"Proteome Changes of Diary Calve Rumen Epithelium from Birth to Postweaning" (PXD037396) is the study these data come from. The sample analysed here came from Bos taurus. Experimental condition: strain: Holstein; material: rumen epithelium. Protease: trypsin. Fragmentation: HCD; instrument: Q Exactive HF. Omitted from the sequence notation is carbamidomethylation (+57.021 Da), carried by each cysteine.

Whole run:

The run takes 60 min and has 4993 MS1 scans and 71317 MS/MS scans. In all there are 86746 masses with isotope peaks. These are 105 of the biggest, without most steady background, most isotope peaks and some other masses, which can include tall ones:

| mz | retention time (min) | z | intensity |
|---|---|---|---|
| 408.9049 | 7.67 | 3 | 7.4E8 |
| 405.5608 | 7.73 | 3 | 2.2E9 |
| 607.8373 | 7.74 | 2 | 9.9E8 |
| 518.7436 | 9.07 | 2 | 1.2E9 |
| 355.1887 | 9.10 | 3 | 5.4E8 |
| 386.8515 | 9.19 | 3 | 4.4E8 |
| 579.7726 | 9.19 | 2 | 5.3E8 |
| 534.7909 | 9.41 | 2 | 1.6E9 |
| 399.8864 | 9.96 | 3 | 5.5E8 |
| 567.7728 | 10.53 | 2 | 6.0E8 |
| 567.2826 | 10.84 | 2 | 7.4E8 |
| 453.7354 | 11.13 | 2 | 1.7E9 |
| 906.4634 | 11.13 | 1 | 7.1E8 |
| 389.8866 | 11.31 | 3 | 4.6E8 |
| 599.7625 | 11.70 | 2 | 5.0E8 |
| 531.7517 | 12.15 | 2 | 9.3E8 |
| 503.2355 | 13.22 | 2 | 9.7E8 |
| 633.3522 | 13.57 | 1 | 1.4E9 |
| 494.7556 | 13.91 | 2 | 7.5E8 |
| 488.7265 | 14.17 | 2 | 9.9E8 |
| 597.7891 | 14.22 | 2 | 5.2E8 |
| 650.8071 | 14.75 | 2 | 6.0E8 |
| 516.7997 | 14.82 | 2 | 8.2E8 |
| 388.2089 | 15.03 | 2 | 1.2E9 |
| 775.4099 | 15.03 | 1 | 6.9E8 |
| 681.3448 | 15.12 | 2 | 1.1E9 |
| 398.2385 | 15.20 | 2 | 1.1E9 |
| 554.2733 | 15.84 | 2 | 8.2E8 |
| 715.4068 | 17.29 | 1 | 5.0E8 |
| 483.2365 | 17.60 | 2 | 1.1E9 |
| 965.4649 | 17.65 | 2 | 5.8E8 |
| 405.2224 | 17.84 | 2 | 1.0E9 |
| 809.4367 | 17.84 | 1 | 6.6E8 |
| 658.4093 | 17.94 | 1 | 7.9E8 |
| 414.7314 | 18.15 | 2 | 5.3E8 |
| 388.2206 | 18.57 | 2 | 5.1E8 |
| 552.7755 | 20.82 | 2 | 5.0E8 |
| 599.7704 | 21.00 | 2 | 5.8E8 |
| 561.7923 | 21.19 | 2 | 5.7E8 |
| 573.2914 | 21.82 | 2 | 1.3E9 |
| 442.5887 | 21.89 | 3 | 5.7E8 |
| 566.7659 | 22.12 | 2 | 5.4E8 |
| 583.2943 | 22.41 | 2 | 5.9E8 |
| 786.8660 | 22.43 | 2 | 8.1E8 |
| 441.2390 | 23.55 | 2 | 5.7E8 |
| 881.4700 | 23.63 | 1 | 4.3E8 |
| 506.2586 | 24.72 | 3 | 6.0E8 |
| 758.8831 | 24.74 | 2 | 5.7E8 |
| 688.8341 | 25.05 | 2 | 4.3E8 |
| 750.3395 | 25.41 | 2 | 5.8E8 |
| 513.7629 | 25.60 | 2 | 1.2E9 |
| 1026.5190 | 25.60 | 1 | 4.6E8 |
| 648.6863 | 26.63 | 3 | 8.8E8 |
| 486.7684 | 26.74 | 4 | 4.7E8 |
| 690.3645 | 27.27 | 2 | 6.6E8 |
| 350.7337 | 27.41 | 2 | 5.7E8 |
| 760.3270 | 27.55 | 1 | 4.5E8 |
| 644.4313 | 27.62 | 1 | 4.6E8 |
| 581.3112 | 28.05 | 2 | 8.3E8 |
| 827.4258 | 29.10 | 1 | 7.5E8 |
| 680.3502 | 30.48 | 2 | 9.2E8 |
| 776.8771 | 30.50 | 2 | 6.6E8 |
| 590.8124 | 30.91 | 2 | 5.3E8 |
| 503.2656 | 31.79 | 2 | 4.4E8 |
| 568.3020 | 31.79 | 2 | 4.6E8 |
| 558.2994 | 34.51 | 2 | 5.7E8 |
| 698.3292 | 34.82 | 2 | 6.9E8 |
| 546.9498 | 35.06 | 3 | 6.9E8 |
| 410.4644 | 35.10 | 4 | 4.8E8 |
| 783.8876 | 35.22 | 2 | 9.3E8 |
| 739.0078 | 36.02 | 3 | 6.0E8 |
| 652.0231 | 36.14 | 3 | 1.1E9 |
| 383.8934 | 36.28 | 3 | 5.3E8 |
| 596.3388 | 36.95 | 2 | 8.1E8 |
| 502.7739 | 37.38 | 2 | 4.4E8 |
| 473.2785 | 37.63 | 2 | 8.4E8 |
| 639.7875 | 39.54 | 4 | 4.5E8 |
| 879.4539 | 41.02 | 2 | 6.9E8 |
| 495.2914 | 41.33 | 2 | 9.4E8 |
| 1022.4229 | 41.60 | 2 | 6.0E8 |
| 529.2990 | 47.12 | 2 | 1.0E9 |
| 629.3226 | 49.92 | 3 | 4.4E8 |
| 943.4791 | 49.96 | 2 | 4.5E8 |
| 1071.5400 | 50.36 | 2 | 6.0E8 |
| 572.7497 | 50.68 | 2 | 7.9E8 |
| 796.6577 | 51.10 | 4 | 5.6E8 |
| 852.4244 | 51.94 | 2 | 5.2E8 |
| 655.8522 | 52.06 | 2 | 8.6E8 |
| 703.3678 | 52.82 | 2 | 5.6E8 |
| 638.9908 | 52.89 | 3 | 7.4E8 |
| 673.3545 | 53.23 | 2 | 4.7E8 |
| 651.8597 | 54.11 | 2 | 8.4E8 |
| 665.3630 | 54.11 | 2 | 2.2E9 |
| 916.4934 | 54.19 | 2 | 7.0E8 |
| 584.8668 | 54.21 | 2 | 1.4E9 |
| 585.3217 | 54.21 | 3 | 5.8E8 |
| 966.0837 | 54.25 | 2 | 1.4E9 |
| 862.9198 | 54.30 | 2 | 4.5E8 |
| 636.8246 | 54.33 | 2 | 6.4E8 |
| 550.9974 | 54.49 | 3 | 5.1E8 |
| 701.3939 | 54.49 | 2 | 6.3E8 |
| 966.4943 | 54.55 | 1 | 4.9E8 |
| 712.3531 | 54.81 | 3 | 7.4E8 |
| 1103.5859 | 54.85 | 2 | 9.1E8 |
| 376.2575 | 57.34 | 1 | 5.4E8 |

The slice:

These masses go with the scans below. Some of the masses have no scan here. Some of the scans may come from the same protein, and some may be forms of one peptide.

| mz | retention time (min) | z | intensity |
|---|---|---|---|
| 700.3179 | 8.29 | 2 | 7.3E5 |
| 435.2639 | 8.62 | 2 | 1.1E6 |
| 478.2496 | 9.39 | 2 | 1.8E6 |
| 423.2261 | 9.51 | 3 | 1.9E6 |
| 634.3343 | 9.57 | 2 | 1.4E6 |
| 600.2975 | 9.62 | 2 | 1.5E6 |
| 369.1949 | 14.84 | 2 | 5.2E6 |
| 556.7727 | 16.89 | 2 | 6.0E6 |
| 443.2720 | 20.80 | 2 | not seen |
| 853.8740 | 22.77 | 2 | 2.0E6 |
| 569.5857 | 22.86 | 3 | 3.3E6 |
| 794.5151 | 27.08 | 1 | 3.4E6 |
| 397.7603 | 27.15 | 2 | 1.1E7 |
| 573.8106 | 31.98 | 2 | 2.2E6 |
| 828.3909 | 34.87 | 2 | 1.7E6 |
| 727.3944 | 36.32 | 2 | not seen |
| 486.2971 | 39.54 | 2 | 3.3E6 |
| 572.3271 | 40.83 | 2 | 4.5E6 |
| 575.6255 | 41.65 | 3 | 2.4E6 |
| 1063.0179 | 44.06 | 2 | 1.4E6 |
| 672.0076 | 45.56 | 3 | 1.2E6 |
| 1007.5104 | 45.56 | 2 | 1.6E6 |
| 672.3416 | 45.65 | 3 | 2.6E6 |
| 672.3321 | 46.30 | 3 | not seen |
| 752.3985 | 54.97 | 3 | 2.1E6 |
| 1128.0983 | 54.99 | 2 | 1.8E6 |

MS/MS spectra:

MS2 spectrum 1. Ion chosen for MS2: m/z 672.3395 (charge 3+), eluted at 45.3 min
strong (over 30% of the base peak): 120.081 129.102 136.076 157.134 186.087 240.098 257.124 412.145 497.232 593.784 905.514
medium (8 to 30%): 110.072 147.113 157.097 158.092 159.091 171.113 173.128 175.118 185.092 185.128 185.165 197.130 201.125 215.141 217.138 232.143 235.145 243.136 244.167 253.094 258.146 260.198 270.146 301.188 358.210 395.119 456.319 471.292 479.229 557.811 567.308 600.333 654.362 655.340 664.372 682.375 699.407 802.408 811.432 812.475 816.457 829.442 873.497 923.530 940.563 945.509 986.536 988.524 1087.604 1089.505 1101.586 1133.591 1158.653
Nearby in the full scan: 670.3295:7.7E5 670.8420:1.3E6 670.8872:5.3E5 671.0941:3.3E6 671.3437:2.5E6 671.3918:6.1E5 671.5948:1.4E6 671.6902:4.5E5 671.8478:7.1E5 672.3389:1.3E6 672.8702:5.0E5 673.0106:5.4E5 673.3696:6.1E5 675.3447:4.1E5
Annotation: {"147.113": "y1 +K", "1089.505": "y10", "593.784": "y11++ +P", "185.092": "b2 +SP", "682.375": "b7", "829.442": "b8 +F", "129.102": "y1-H2O", "664.372": "b7-H2O", "811.432": "b8-H2O", "157.097": "a2", "120.081": "Imm-F"}
ID: SPPSVTLFPPSTEELN(+0.98)GNK
Reliability: 60%
Alternatives: SPPSVTLFPPSTEELNGN(+0.98)K, probability 10%
Protein: IGL@ protein (IGL@, Q3T101), if the peptide is right

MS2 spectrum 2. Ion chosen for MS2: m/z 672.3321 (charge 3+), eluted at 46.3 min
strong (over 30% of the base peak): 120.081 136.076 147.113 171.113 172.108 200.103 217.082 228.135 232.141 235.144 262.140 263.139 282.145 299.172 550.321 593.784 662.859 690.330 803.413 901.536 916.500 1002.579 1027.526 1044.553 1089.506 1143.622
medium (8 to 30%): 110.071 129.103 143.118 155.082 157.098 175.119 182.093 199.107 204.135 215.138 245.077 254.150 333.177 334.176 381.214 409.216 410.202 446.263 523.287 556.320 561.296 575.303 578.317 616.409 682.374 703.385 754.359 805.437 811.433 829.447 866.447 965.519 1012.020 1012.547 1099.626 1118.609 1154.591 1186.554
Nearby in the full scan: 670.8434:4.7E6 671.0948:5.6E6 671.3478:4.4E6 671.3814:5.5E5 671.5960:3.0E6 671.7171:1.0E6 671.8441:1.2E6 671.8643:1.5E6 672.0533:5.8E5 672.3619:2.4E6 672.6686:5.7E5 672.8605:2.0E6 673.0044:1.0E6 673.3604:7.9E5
Annotation: {"147.113": "y1 +K", "262.140": "y2 +N(+0.98)", "1089.506": "y10", "1186.554": "y11 +P", "593.784": "y11++", "282.145": "b3 +SPP", "682.374": "b7", "829.447": "b8 +F", "129.103": "y1-H2O", "811.433": "b8-H2O", "157.098": "a2", "254.150": "a3", "120.081": "Imm-F"}
ID: SPPSVTLFPPSTEELNGN(+0.98)K
Reliability: 35%
Alternatives: SPPSVTLFPPSTEELN(+0.98)GNK, probability 30%
Protein: IGL@ protein (IGL@, Q3T101), if the peptide is right

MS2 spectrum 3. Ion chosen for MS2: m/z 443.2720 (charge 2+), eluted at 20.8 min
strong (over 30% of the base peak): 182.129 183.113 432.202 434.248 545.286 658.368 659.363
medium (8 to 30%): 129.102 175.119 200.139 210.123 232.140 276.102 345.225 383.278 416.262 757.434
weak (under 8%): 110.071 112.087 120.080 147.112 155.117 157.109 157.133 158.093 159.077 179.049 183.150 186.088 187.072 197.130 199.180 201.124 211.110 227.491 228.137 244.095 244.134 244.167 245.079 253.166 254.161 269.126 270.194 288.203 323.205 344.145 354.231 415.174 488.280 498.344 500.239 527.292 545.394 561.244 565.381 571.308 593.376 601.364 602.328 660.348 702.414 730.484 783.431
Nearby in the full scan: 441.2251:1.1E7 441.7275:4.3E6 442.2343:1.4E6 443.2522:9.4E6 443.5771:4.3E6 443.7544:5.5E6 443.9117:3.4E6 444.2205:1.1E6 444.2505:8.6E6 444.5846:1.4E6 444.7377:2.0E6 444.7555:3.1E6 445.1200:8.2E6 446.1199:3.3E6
Annotation: {"147.112": "y1 +K", "545.286": "y5", "658.368": "y6 +L", "757.434": "y7 +V", "129.102": "y1-H2O"}
ID: KVLVDSPK
Reliability: 50%
Protein: Integrin beta (ITGB4, E1B864), if the peptide is right

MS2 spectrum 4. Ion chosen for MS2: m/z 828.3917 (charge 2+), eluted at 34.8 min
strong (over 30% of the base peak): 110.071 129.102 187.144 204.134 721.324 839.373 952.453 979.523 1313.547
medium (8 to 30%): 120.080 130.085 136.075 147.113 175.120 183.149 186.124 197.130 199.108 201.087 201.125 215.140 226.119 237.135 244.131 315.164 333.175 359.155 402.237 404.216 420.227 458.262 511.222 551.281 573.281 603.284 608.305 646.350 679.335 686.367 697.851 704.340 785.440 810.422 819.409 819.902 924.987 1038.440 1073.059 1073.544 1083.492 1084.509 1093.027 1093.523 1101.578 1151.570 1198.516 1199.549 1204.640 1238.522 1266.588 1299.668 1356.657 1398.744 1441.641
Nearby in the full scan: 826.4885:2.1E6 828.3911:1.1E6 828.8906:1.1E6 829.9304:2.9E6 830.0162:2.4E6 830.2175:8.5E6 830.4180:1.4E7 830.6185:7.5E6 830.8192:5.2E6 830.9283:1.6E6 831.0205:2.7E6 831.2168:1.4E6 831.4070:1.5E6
Annotation: {"147.113": "y1 +K", "204.134": "y2 +G", "333.175": "y3 +E", "404.216": "y4 +A", "551.281": "y5 +F", "608.305": "y6 +G", "679.335": "y7 +A", "839.373": "y8 +C", "952.453": "y9 +L", "1083.492": "y10 +M", "1198.516": "y11 +D", "1313.547": "y12 +D", "1441.641": "y13 +K", "721.324": "y13++", "215.140": "b2 +TI", "458.262": "b4 +KD", "573.281": "b5 +D", "704.340": "b6 +M", "129.102": "y1-H2O", "130.085": "y1-NH3", "186.124": "y2-H2O", "315.164": "y3-H2O", "197.130": "b2-H2O", "187.144": "a2", "201.087": "internal AE", "244.131": "internal KD", "359.155": "internal KDD", "120.080": "Imm-F"}
ID: TIKDDMLCAGFAEGK
Reliability: 99%
Protein: tryptase (PRSS27, F1N7F5)

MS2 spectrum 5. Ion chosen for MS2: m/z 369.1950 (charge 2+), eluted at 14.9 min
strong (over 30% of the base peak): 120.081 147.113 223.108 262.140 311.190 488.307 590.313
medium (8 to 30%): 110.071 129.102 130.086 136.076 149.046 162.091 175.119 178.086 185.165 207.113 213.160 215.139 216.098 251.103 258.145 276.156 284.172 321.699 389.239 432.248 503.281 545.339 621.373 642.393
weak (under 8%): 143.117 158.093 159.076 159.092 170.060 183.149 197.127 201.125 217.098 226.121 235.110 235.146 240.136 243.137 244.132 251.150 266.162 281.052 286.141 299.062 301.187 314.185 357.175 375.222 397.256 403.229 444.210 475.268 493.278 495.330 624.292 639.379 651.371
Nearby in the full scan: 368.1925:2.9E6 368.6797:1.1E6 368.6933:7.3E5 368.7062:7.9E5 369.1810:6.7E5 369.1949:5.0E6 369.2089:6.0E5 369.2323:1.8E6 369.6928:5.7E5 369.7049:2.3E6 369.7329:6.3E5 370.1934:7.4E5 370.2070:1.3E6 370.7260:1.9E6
Annotation: {"147.113": "y1 +K", "262.140": "y2 +D", "375.222": "y3 +L", "432.248": "y4 +G", "503.281": "y5 +A", "590.313": "y6 +S", "235.110": "b2 +FS", "129.102": "y1-H2O", "130.086": "y1-NH3", "244.132": "y2-H2O", "243.137": "y5-H2O++", "217.098": "b2-H2O", "207.113": "a2", "216.098": "internal SAG", "286.141": "internal GLD", "357.175": "internal AGLD", "120.081": "Imm-F"}
ID: FSAGLDK
Reliability: 99%
Protein: Inositol-3-phosphate synthase 1 (ISYNA1, Q2NL29)

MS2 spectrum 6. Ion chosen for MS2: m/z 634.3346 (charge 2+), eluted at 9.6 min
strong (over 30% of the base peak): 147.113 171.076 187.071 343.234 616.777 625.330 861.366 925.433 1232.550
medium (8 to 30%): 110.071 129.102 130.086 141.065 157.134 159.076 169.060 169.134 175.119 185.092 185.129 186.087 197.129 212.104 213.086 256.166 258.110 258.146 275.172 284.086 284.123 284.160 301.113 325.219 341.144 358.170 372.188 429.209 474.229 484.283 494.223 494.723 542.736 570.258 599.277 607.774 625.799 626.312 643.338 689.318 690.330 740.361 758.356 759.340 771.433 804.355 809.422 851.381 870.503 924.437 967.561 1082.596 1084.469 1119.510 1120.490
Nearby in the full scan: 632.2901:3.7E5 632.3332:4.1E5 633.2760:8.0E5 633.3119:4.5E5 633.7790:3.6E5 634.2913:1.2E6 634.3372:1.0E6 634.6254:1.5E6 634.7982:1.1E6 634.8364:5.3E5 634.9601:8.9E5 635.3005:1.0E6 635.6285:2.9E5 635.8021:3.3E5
Annotation: {"147.113": "y1 +K", "343.234": "y3 +PV", "643.338": "y6 +GQD", "771.433": "y7 +K", "870.503": "y8 +V", "967.561": "y9 +P", "484.283": "y9++", "1082.596": "y10 +D", "186.087": "b2 +GQ", "301.113": "b3 +D", "625.330": "b6 +PVK", "925.433": "b9 +GQD", "129.102": "y1-H2O", "130.086": "y1-NH3", "626.312": "y6-NH3", "169.060": "b2-NH3", "284.086": "b3-NH3", "341.144": "internal QDP", "429.209": "internal KGQD"}
ID: GQDPVKGQDPVK
Reliability: 99%
Protein: BTrappin-2 protein (bTrappin-2, O46625)

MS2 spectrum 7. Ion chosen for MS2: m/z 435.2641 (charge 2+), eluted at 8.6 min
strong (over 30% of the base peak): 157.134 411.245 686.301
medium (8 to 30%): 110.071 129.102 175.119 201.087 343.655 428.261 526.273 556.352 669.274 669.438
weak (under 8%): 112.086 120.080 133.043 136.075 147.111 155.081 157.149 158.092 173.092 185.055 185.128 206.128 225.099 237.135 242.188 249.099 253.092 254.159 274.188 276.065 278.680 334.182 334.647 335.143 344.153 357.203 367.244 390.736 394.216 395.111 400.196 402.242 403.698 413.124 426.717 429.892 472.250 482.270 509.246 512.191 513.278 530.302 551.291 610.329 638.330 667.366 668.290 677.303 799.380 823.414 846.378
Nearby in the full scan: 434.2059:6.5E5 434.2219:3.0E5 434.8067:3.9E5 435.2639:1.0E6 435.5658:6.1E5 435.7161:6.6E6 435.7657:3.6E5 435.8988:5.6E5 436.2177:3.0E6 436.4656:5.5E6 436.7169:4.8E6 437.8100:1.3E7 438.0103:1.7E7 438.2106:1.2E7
Annotation: {"175.119": "y1 +R", "274.188": "y2 +V", "428.261": "y4 +PG", "556.352": "y5 +K", "278.680": "y5++", "669.438": "y6 +I", "201.087": "b2 +AE", "158.092": "y1-NH3", "390.736": "y7-H2O++", "173.092": "a2", "112.086": "Imm-R-NH3"}
ID: AEIKPGVR
Reliability: 99%
Protein: Syndecan binding protein 2 (SDCBP2, E1BPA9)

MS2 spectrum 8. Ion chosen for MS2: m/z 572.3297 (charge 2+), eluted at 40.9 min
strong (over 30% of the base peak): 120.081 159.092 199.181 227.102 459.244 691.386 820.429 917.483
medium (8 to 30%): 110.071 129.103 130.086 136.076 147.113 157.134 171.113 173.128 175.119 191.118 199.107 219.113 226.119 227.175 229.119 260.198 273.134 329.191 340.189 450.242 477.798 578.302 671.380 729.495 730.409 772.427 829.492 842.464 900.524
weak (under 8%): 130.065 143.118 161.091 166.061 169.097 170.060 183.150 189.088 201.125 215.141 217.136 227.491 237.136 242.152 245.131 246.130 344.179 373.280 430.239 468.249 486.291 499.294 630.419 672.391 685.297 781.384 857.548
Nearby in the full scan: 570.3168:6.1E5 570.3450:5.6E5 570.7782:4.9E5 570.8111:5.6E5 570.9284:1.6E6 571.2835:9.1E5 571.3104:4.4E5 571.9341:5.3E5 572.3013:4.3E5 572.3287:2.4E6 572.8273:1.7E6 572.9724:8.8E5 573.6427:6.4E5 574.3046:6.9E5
Annotation: {"175.119": "y1 +R", "450.242": "y3 +FQ", "578.302": "y4 +Q", "691.386": "y5 +L", "820.429": "y6 +E", "917.483": "y7 +P", "459.244": "y7++", "227.175": "b2 +II", "199.181": "a2", "199.107": "internal PE-CO", "227.102": "internal PE", "120.081": "Imm-F"}
ID: IIPELQFQR
Reliability: 99%
Protein: tryptase (PRSS27, F1N7F5)

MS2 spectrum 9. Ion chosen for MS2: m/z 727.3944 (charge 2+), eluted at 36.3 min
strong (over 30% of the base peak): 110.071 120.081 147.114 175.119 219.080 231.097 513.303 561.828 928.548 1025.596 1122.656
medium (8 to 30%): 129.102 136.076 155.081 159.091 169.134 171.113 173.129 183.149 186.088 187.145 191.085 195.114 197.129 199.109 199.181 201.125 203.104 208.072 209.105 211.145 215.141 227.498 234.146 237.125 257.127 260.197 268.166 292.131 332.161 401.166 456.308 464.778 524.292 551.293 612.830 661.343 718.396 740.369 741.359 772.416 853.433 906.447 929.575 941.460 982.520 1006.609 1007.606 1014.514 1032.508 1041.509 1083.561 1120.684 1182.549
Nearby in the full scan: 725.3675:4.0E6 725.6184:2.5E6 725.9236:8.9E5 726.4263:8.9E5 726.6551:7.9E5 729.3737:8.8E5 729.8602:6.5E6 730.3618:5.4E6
Annotation: {"147.114": "y1 +K", "234.146": "y2 +S", "718.396": "y7", "928.548": "y9 +PL", "464.778": "y9++", "1025.596": "y10 +P", "513.303": "y10++", "1122.656": "y11 +P", "561.828": "y11++", "231.097": "b2 +TE", "129.102": "y1-H2O", "1007.606": "y10-H2O", "203.104": "a2"}
ID: TETPPPLASLNVSK
Reliability: 80%
Protein: Protein LSM12 (LSM12, Q0VCF9), if the peptide is right

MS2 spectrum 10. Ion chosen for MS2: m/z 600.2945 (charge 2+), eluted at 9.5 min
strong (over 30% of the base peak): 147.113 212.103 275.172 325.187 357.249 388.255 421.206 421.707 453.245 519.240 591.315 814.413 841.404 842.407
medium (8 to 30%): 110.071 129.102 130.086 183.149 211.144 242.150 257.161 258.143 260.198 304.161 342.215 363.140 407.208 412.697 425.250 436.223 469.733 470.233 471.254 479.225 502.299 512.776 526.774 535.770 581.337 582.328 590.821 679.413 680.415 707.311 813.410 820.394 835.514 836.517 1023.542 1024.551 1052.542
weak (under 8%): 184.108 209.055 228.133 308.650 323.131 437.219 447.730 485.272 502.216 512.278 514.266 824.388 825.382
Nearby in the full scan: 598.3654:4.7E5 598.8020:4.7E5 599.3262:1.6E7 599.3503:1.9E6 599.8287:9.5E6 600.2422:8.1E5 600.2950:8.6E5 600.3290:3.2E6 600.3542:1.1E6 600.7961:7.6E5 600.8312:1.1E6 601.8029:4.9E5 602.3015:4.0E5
Annotation: {"304.161": "y2 +ER", "707.311": "y5 +CKD", "820.394": "y6 +L", "479.225": "y7++ +H", "535.770": "y8++ +I", "470.233": "y7-H2O++", "1052.542": "y8-H2O", "526.774": "y8-H2O++", "110.071": "Imm-H"}
ID: EIHLCKDER
Reliability: 90%
Protein: Syndecan binding protein 2 (SDCBP2, E1BPA9)

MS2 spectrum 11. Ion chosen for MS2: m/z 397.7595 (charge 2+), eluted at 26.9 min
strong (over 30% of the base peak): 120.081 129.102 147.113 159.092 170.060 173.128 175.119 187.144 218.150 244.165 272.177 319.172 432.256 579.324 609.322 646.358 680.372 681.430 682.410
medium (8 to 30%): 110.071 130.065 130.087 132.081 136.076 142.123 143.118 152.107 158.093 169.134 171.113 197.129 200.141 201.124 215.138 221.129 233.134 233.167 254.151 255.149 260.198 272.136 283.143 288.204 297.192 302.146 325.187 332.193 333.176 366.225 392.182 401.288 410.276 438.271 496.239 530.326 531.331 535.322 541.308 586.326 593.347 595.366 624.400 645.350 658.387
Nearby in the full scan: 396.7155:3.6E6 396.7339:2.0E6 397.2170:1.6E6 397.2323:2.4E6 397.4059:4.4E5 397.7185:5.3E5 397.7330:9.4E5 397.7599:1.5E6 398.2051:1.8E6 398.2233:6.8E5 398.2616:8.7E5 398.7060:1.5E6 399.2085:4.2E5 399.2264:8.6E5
Annotation: {"147.113": "y1 +K", "244.165": "y2 +P", "681.430": "y7", "171.113": "b2 +IG", "325.187": "b4 +GP", "438.271": "b5 +L", "129.102": "y1-H2O", "130.087": "y1-NH3", "143.118": "a2", "200.141": "a3", "297.192": "a4", "410.276": "a5"}
ID: IGGPLLPK
Reliability: 90%
Protein: a variant or close relative of BTrappin-2 protein (bTrappin-2, O46625)

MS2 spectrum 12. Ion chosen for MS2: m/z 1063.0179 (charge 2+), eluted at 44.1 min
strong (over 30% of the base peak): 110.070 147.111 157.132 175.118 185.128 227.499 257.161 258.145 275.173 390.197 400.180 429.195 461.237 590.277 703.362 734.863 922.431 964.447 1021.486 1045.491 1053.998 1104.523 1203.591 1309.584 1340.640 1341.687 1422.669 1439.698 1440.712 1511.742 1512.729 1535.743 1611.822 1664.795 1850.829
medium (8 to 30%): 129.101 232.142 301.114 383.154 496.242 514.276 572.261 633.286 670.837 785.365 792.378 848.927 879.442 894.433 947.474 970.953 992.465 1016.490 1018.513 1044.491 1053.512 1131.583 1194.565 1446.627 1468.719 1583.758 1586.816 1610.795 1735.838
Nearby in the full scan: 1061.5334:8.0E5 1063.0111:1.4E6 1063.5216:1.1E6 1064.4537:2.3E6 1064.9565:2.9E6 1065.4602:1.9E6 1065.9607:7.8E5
Annotation: {"147.111": "y1 +K", "275.173": "y2 +Q", "390.197": "y3 +D", "461.237": "y4 +A", "590.277": "y5 +E", "703.362": "y6 +L", "1104.523": "y9 +CQL", "1203.591": "y10 +V", "1340.640": "y11 +H", "670.837": "y11++", "1468.719": "y13 +GA", "734.863": "y13++", "1583.758": "y14 +D", "792.378": "y14++", "848.927": "y15++ +L", "970.953": "y17++ +ED", "185.128": "b2 +AI", "429.195": "b4 +ED", "785.365": "b8", "922.431": "b9 +H", "1021.486": "b10 +V", "1309.584": "b12 +CQ", "1422.669": "b13 +L", "1535.743": "b14 +L", "1664.795": "b15 +E", "1735.838": "b16 +A", "1850.829": "b17 +D", "129.101": "y1-H2O", "257.161": "y2-H2O", "258.145": "y2-NH3", "572.261": "y5-H2O", "157.132": "a2", "894.433": "a9", "1053.998": "p-H2O++", "110.070": "Imm-H"}
ID: AIEDLDGAHVCQLLEADQK
Reliability: 99%
Protein: Integrin beta (ITGB4, E1B864)

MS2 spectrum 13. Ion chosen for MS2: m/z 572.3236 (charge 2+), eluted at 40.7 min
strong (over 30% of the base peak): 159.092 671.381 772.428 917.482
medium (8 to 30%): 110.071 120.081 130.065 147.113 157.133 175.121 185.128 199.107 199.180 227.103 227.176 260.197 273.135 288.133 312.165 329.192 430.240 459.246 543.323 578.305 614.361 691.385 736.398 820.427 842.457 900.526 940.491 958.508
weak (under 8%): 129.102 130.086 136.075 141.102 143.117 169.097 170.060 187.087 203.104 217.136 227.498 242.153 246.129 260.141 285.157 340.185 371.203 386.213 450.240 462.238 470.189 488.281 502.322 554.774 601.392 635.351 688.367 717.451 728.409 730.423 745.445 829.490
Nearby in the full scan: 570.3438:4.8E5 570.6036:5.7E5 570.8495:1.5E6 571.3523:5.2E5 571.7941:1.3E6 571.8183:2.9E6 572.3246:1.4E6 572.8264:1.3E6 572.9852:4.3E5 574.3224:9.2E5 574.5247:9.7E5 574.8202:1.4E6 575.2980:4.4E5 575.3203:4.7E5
Same precursor as scan 8 and at about the same time. Shared peaks include scan 8's b2, y1, y3, y4, y5, y6, y7 and y7++.
Annotation: {"175.121": "y1 +R", "450.240": "y3 +FQ", "578.305": "y4 +Q", "691.385": "y5 +L", "820.427": "y6 +E", "917.482": "y7 +P", "459.246": "y7++", "227.176": "b2 +II", "199.180": "a2", "340.185": "internal IPE", "120.081": "Imm-F"}
ID: IIPELQFQR
Reliability: 90%
Protein: tryptase (PRSS27, F1N7F5)
Likely co-fragmented peptide: ALWTGALTPGR (2+, m/z 571.82): b2 185.128, y3 329.192, y4 430.240, y5 543.323, y6 614.361, y7 671.381, y8 772.428, y9 958.508

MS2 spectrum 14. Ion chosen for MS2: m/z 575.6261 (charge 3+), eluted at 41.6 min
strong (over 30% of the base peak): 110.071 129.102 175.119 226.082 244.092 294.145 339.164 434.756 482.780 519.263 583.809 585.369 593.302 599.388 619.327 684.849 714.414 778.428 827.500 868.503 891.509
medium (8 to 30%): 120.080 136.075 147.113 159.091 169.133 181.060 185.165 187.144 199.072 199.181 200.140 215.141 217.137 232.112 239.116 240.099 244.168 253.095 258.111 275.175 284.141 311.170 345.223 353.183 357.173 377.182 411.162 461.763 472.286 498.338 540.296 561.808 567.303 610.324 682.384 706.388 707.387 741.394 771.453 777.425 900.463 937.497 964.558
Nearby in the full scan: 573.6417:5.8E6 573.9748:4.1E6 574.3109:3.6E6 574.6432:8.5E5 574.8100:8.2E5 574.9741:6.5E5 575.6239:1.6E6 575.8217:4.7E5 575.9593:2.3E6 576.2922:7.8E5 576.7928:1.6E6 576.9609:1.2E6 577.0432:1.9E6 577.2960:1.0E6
Annotation: {"175.119": "y1 +R", "498.338": "y4 +PLL", "599.388": "y5 +T", "714.414": "y6 +D", "827.500": "y7 +L", "964.558": "y8 +H", "482.780": "y8++", "540.296": "y9++ +D", "583.809": "y10++ +S", "619.327": "y11++ +A", "684.849": "y12++ +M", "741.394": "y13++ +L", "244.092": "b2 +EN", "357.173": "b3 +L", "610.324": "y11-H2O++", "226.082": "b2-H2O", "339.164": "b3-H2O", "253.095": "internal DH", "411.162": "internal ASDH", "110.071": "Imm-H"}
ID: ENLMASDHLDTPLLR
Reliability: 99%
Protein: Integrin beta (ITGB4, E1B864)

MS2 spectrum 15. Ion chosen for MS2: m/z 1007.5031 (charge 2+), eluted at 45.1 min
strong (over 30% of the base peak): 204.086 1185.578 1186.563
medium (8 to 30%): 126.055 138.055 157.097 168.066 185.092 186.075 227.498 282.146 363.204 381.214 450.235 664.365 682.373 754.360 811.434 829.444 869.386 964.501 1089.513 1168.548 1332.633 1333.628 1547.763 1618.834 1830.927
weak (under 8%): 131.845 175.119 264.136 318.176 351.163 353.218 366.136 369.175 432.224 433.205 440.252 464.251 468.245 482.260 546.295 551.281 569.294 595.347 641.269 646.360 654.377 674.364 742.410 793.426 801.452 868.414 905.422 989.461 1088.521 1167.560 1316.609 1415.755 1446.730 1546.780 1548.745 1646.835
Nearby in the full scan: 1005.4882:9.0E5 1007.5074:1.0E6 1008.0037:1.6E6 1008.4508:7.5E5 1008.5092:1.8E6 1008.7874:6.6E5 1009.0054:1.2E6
Annotation: {"318.176": "y3 +GNK", "432.224": "y4 +N", "1088.521": "y10", "1185.578": "y11 +P", "1332.633": "y12 +F", "1546.780": "y14 +TL", "185.092": "b2 +SP", "282.146": "b3 +P", "369.175": "b4 +S", "468.245": "b5 +V", "569.294": "b6 +T", "682.373": "b7 +L", "829.444": "b8 +F", "1167.560": "y11-H2O", "1168.548": "y11-NH3", "264.136": "b3-H2O", "351.163": "b4-H2O", "450.235": "b5-H2O", "551.281": "b6-H2O", "664.365": "b7-H2O", "811.434": "b8-H2O", "157.097": "a2", "440.252": "a5", "654.377": "a7", "801.452": "a8", "381.214": "internal PPSV", "482.260": "internal PPSVT", "595.347": "internal PPSVTL"}
ID: SPPSVTLFPPSTEELNGNK
Reliability: 99%
Protein: IGL@ protein (IGL@, Q3T101)

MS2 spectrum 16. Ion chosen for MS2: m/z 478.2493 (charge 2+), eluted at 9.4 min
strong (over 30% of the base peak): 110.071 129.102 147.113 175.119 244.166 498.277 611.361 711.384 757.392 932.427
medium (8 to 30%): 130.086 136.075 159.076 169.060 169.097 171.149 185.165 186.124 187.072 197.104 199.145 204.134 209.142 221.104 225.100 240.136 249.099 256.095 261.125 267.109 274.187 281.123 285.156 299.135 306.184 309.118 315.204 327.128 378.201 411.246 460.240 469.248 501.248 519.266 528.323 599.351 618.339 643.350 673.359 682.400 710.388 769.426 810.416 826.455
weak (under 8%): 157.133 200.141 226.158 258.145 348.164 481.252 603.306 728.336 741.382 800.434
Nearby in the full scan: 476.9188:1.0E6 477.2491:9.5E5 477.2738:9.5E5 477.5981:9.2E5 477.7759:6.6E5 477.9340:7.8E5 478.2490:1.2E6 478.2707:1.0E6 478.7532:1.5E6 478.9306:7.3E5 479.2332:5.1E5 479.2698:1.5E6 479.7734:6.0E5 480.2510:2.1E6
Annotation: {"175.119": "y1 +R", "274.187": "y2 +V", "411.246": "y3 +H", "498.277": "y4 +S", "611.361": "y5 +L", "306.184": "y5++", "682.400": "y6 +A", "769.426": "y7 +S", "826.455": "y8 +G", "187.072": "b2 +EG", "481.252": "y4-NH3", "169.060": "b2-H2O", "256.095": "b3-H2O", "327.128": "b4-H2O", "159.076": "a2", "469.248": "p-H2O++", "110.071": "Imm-H"}
ID: EGSALSHVR
Reliability: 99%
Protein: Protein LSM12 (LSM12, Q0VCF9)

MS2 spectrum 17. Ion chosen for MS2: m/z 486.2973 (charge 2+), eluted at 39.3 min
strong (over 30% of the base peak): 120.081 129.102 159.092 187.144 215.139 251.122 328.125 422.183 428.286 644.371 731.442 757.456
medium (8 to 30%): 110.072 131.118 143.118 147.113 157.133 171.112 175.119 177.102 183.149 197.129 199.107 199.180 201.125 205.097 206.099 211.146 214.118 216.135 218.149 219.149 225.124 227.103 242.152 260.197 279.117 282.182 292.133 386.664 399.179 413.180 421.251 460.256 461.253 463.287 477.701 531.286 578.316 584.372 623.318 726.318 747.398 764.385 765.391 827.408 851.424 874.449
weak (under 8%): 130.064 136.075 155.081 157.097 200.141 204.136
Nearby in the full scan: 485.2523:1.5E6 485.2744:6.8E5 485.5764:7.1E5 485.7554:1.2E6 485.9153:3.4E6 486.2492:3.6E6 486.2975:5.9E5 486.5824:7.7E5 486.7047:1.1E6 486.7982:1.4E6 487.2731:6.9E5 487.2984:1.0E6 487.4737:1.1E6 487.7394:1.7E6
Annotation: {"175.119": "y1 +R", "531.286": "y4 +ENL", "644.371": "y5 +I", "757.456": "y6 +L", "215.139": "b2 +TL", "197.129": "b2-H2O", "187.144": "a2"}
ID: TLLIENLR
Reliability: 95%
Protein: Integrin beta (ITGB4, E1B864)

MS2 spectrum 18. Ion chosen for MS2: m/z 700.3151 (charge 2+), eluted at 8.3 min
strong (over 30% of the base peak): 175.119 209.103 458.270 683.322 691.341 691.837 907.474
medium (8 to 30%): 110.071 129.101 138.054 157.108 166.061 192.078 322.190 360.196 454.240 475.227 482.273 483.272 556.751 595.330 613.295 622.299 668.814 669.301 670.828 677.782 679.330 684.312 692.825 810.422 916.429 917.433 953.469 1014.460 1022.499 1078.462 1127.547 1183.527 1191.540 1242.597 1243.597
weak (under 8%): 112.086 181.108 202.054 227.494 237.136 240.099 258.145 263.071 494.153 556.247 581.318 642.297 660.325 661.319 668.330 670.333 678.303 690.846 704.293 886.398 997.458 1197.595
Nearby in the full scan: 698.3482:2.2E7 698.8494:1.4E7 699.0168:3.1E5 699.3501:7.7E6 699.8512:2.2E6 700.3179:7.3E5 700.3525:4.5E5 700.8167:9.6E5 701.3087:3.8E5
Annotation: nothing assigned
ID: unassigned

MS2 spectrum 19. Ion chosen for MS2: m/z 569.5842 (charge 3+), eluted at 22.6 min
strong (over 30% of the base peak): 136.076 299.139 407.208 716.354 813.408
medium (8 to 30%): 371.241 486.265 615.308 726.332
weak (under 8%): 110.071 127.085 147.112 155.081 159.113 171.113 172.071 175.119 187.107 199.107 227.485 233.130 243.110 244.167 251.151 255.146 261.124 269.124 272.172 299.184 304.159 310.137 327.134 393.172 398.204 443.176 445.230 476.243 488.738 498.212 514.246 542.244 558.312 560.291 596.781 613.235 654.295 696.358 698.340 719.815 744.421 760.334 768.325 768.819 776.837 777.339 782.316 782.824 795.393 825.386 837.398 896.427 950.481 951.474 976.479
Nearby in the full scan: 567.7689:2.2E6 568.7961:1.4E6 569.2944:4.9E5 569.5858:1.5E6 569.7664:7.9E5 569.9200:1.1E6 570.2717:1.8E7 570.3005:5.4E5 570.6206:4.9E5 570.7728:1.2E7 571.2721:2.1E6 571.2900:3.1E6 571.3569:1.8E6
Annotation: {"175.119": "y1 +R", "304.159": "y2 +E", "596.781": "y9++", "654.295": "y10++ +D", "719.815": "y11++ +M", "776.837": "y12++ +N", "155.081": "b2 +GP", "269.124": "b3 +N", "514.246": "y8-H2O++", "768.325": "y12-NH3++", "127.085": "a2", "777.339": "y12++ iso1"}
ID: GPNMDFREPTEEER
Reliability: 90%
Protein: Eukaryotic translation initiation factor 4H (EIF4H, Q1JPH6)
Likely co-fragmented peptide: YYPTEDVPR (2+, m/z 570.27): y2 272.172, b2 327.134, y3 371.241, y4 486.265, y5 615.308, y6 716.354, y7 813.408

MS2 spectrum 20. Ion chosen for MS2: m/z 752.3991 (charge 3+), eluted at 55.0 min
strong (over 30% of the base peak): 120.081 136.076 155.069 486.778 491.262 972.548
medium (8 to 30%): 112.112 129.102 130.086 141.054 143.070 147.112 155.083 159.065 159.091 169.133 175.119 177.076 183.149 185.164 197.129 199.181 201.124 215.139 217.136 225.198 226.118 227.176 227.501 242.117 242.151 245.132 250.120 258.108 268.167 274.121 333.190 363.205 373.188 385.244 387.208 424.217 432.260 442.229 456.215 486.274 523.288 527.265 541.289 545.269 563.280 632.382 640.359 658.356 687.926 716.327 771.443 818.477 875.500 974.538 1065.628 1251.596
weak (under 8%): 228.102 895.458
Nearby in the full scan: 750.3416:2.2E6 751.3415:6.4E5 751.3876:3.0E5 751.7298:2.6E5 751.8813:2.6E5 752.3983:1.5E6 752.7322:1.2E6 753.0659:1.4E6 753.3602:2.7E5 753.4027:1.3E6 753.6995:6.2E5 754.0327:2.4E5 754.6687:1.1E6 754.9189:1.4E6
Annotation: {"147.112": "y1 +K", "333.190": "y2 +W", "432.260": "y3 +V", "632.382": "y5 +TV", "818.477": "y7 +SV", "875.500": "y8 +G", "972.548": "y9 +P", "486.778": "y9++", "385.244": "b4", "545.269": "b5 +C", "658.356": "b6 +L", "771.443": "b7 +I", "129.102": "y1-H2O", "130.086": "y1-NH3", "155.083": "b2-H2O", "268.167": "b3-H2O", "527.265": "b5-H2O", "197.129": "internal TL-H2O", "199.181": "internal LI-CO", "201.124": "internal IS", "215.139": "internal TL", "227.176": "internal LI", "274.121": "internal CL", "373.188": "internal LVC", "387.208": "internal CLI", "442.229": "internal PGSVT", "486.274": "internal LVCL", "120.081": "Imm-F", "136.076": "Imm-Y", "159.091": "Imm-W"}
ID: ATLVCLISDFYPGSVTVVWK
Reliability: 99%
Protein: IGL@ protein (IGL@, Q3T101)

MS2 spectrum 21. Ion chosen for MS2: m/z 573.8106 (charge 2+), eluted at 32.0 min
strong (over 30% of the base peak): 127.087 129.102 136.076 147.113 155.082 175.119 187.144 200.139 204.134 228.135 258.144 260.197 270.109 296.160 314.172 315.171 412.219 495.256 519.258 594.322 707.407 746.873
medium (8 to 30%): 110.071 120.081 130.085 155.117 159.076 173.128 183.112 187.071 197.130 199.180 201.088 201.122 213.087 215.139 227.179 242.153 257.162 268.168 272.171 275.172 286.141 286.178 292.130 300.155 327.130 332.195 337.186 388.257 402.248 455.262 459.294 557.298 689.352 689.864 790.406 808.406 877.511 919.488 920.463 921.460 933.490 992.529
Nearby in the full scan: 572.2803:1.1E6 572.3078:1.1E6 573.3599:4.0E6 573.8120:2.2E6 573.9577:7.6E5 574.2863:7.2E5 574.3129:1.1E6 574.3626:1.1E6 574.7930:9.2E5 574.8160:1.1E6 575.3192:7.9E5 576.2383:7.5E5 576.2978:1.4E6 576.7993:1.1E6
Annotation: nothing assigned
ID: none found

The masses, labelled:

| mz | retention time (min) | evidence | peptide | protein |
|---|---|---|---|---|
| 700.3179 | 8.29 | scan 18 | not assigned | - |
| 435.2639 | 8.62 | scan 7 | AEIKPGVR | SDCBP2 |
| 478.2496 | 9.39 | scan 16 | EGSALSHVR | LSM12 |
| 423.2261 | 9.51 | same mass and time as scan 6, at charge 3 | GQDPVKGQDPVK | bTrappin-2 |
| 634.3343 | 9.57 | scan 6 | GQDPVKGQDPVK | bTrappin-2 |
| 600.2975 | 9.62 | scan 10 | EIHLCKDER | SDCBP2 |
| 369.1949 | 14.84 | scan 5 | FSAGLDK | ISYNA1 |
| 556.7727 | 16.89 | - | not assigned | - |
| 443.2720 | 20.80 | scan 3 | KVLVDSPK (uncertain) | ITGB4, if the peptide is right |
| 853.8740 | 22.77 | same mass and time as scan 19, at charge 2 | GPNMDFREPTEEER | EIF4H |
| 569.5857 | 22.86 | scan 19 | GPNMDFREPTEEER | EIF4H |
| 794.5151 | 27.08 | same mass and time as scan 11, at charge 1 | IGGPLLPK | a variant or close relative of bTrappin-2 |
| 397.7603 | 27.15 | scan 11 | IGGPLLPK | a variant or close relative of bTrappin-2 |
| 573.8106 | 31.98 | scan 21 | not assigned | - |
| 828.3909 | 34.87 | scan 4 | TIKDDMLCAGFAEGK | PRSS27 |
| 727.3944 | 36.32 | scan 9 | TETPPPLASLNVSK (uncertain) | LSM12, if the peptide is right |
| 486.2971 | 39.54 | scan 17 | TLLIENLR | ITGB4 |
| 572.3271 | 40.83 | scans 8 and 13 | IIPELQFQR | PRSS27 |
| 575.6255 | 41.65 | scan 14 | ENLMASDHLDTPLLR | ITGB4 |
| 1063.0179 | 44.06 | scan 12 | AIEDLDGAHVCQLLEADQK | ITGB4 |
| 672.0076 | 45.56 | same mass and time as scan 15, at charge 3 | SPPSVTLFPPSTEELNGNK | IGL@ |
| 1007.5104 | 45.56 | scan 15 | SPPSVTLFPPSTEELNGNK | IGL@ |
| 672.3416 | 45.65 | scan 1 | SPPSVTLFPPSTEELN(+0.98)GNK (uncertain) | IGL@, if the peptide is right |
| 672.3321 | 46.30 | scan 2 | SPPSVTLFPPSTEELNGN(+0.98)K (only a guess) | IGL@, if the peptide is right |
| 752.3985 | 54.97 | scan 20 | ATLVCLISDFYPGSVTVVWK | IGL@ |
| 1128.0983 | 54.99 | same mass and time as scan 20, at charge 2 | ATLVCLISDFYPGSVTVVWK | IGL@ |

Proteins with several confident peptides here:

- Scans 4, 8 and 13: 2 peptides of tryptase (PRSS27, F1N7F5). These scans cover residues 208-222 and 276-284 of its 311 residues.
- Scans 6 and 11: 2 peptides of BTrappin-2 protein (bTrappin-2, O46625) or of its close relatives.
- Scans 7 and 10: 2 peptides of Syndecan binding protein 2 (SDCBP2, E1BPA9). These scans cover residues 120-136 of its 312 residues.
- Scans 12, 14 and 17: 3 peptides of Integrin beta (ITGB4, E1B864). These scans cover residues 414-432, 767-781 and 1283-1290 of its 1814 residues. Scan 3 may belong here too.
- Scans 15 and 20: 2 peptides of IGL@ protein (IGL@, Q3T101). These scans cover residues 134-172 of its 235 residues. Scans 1 and 2 may belong here too.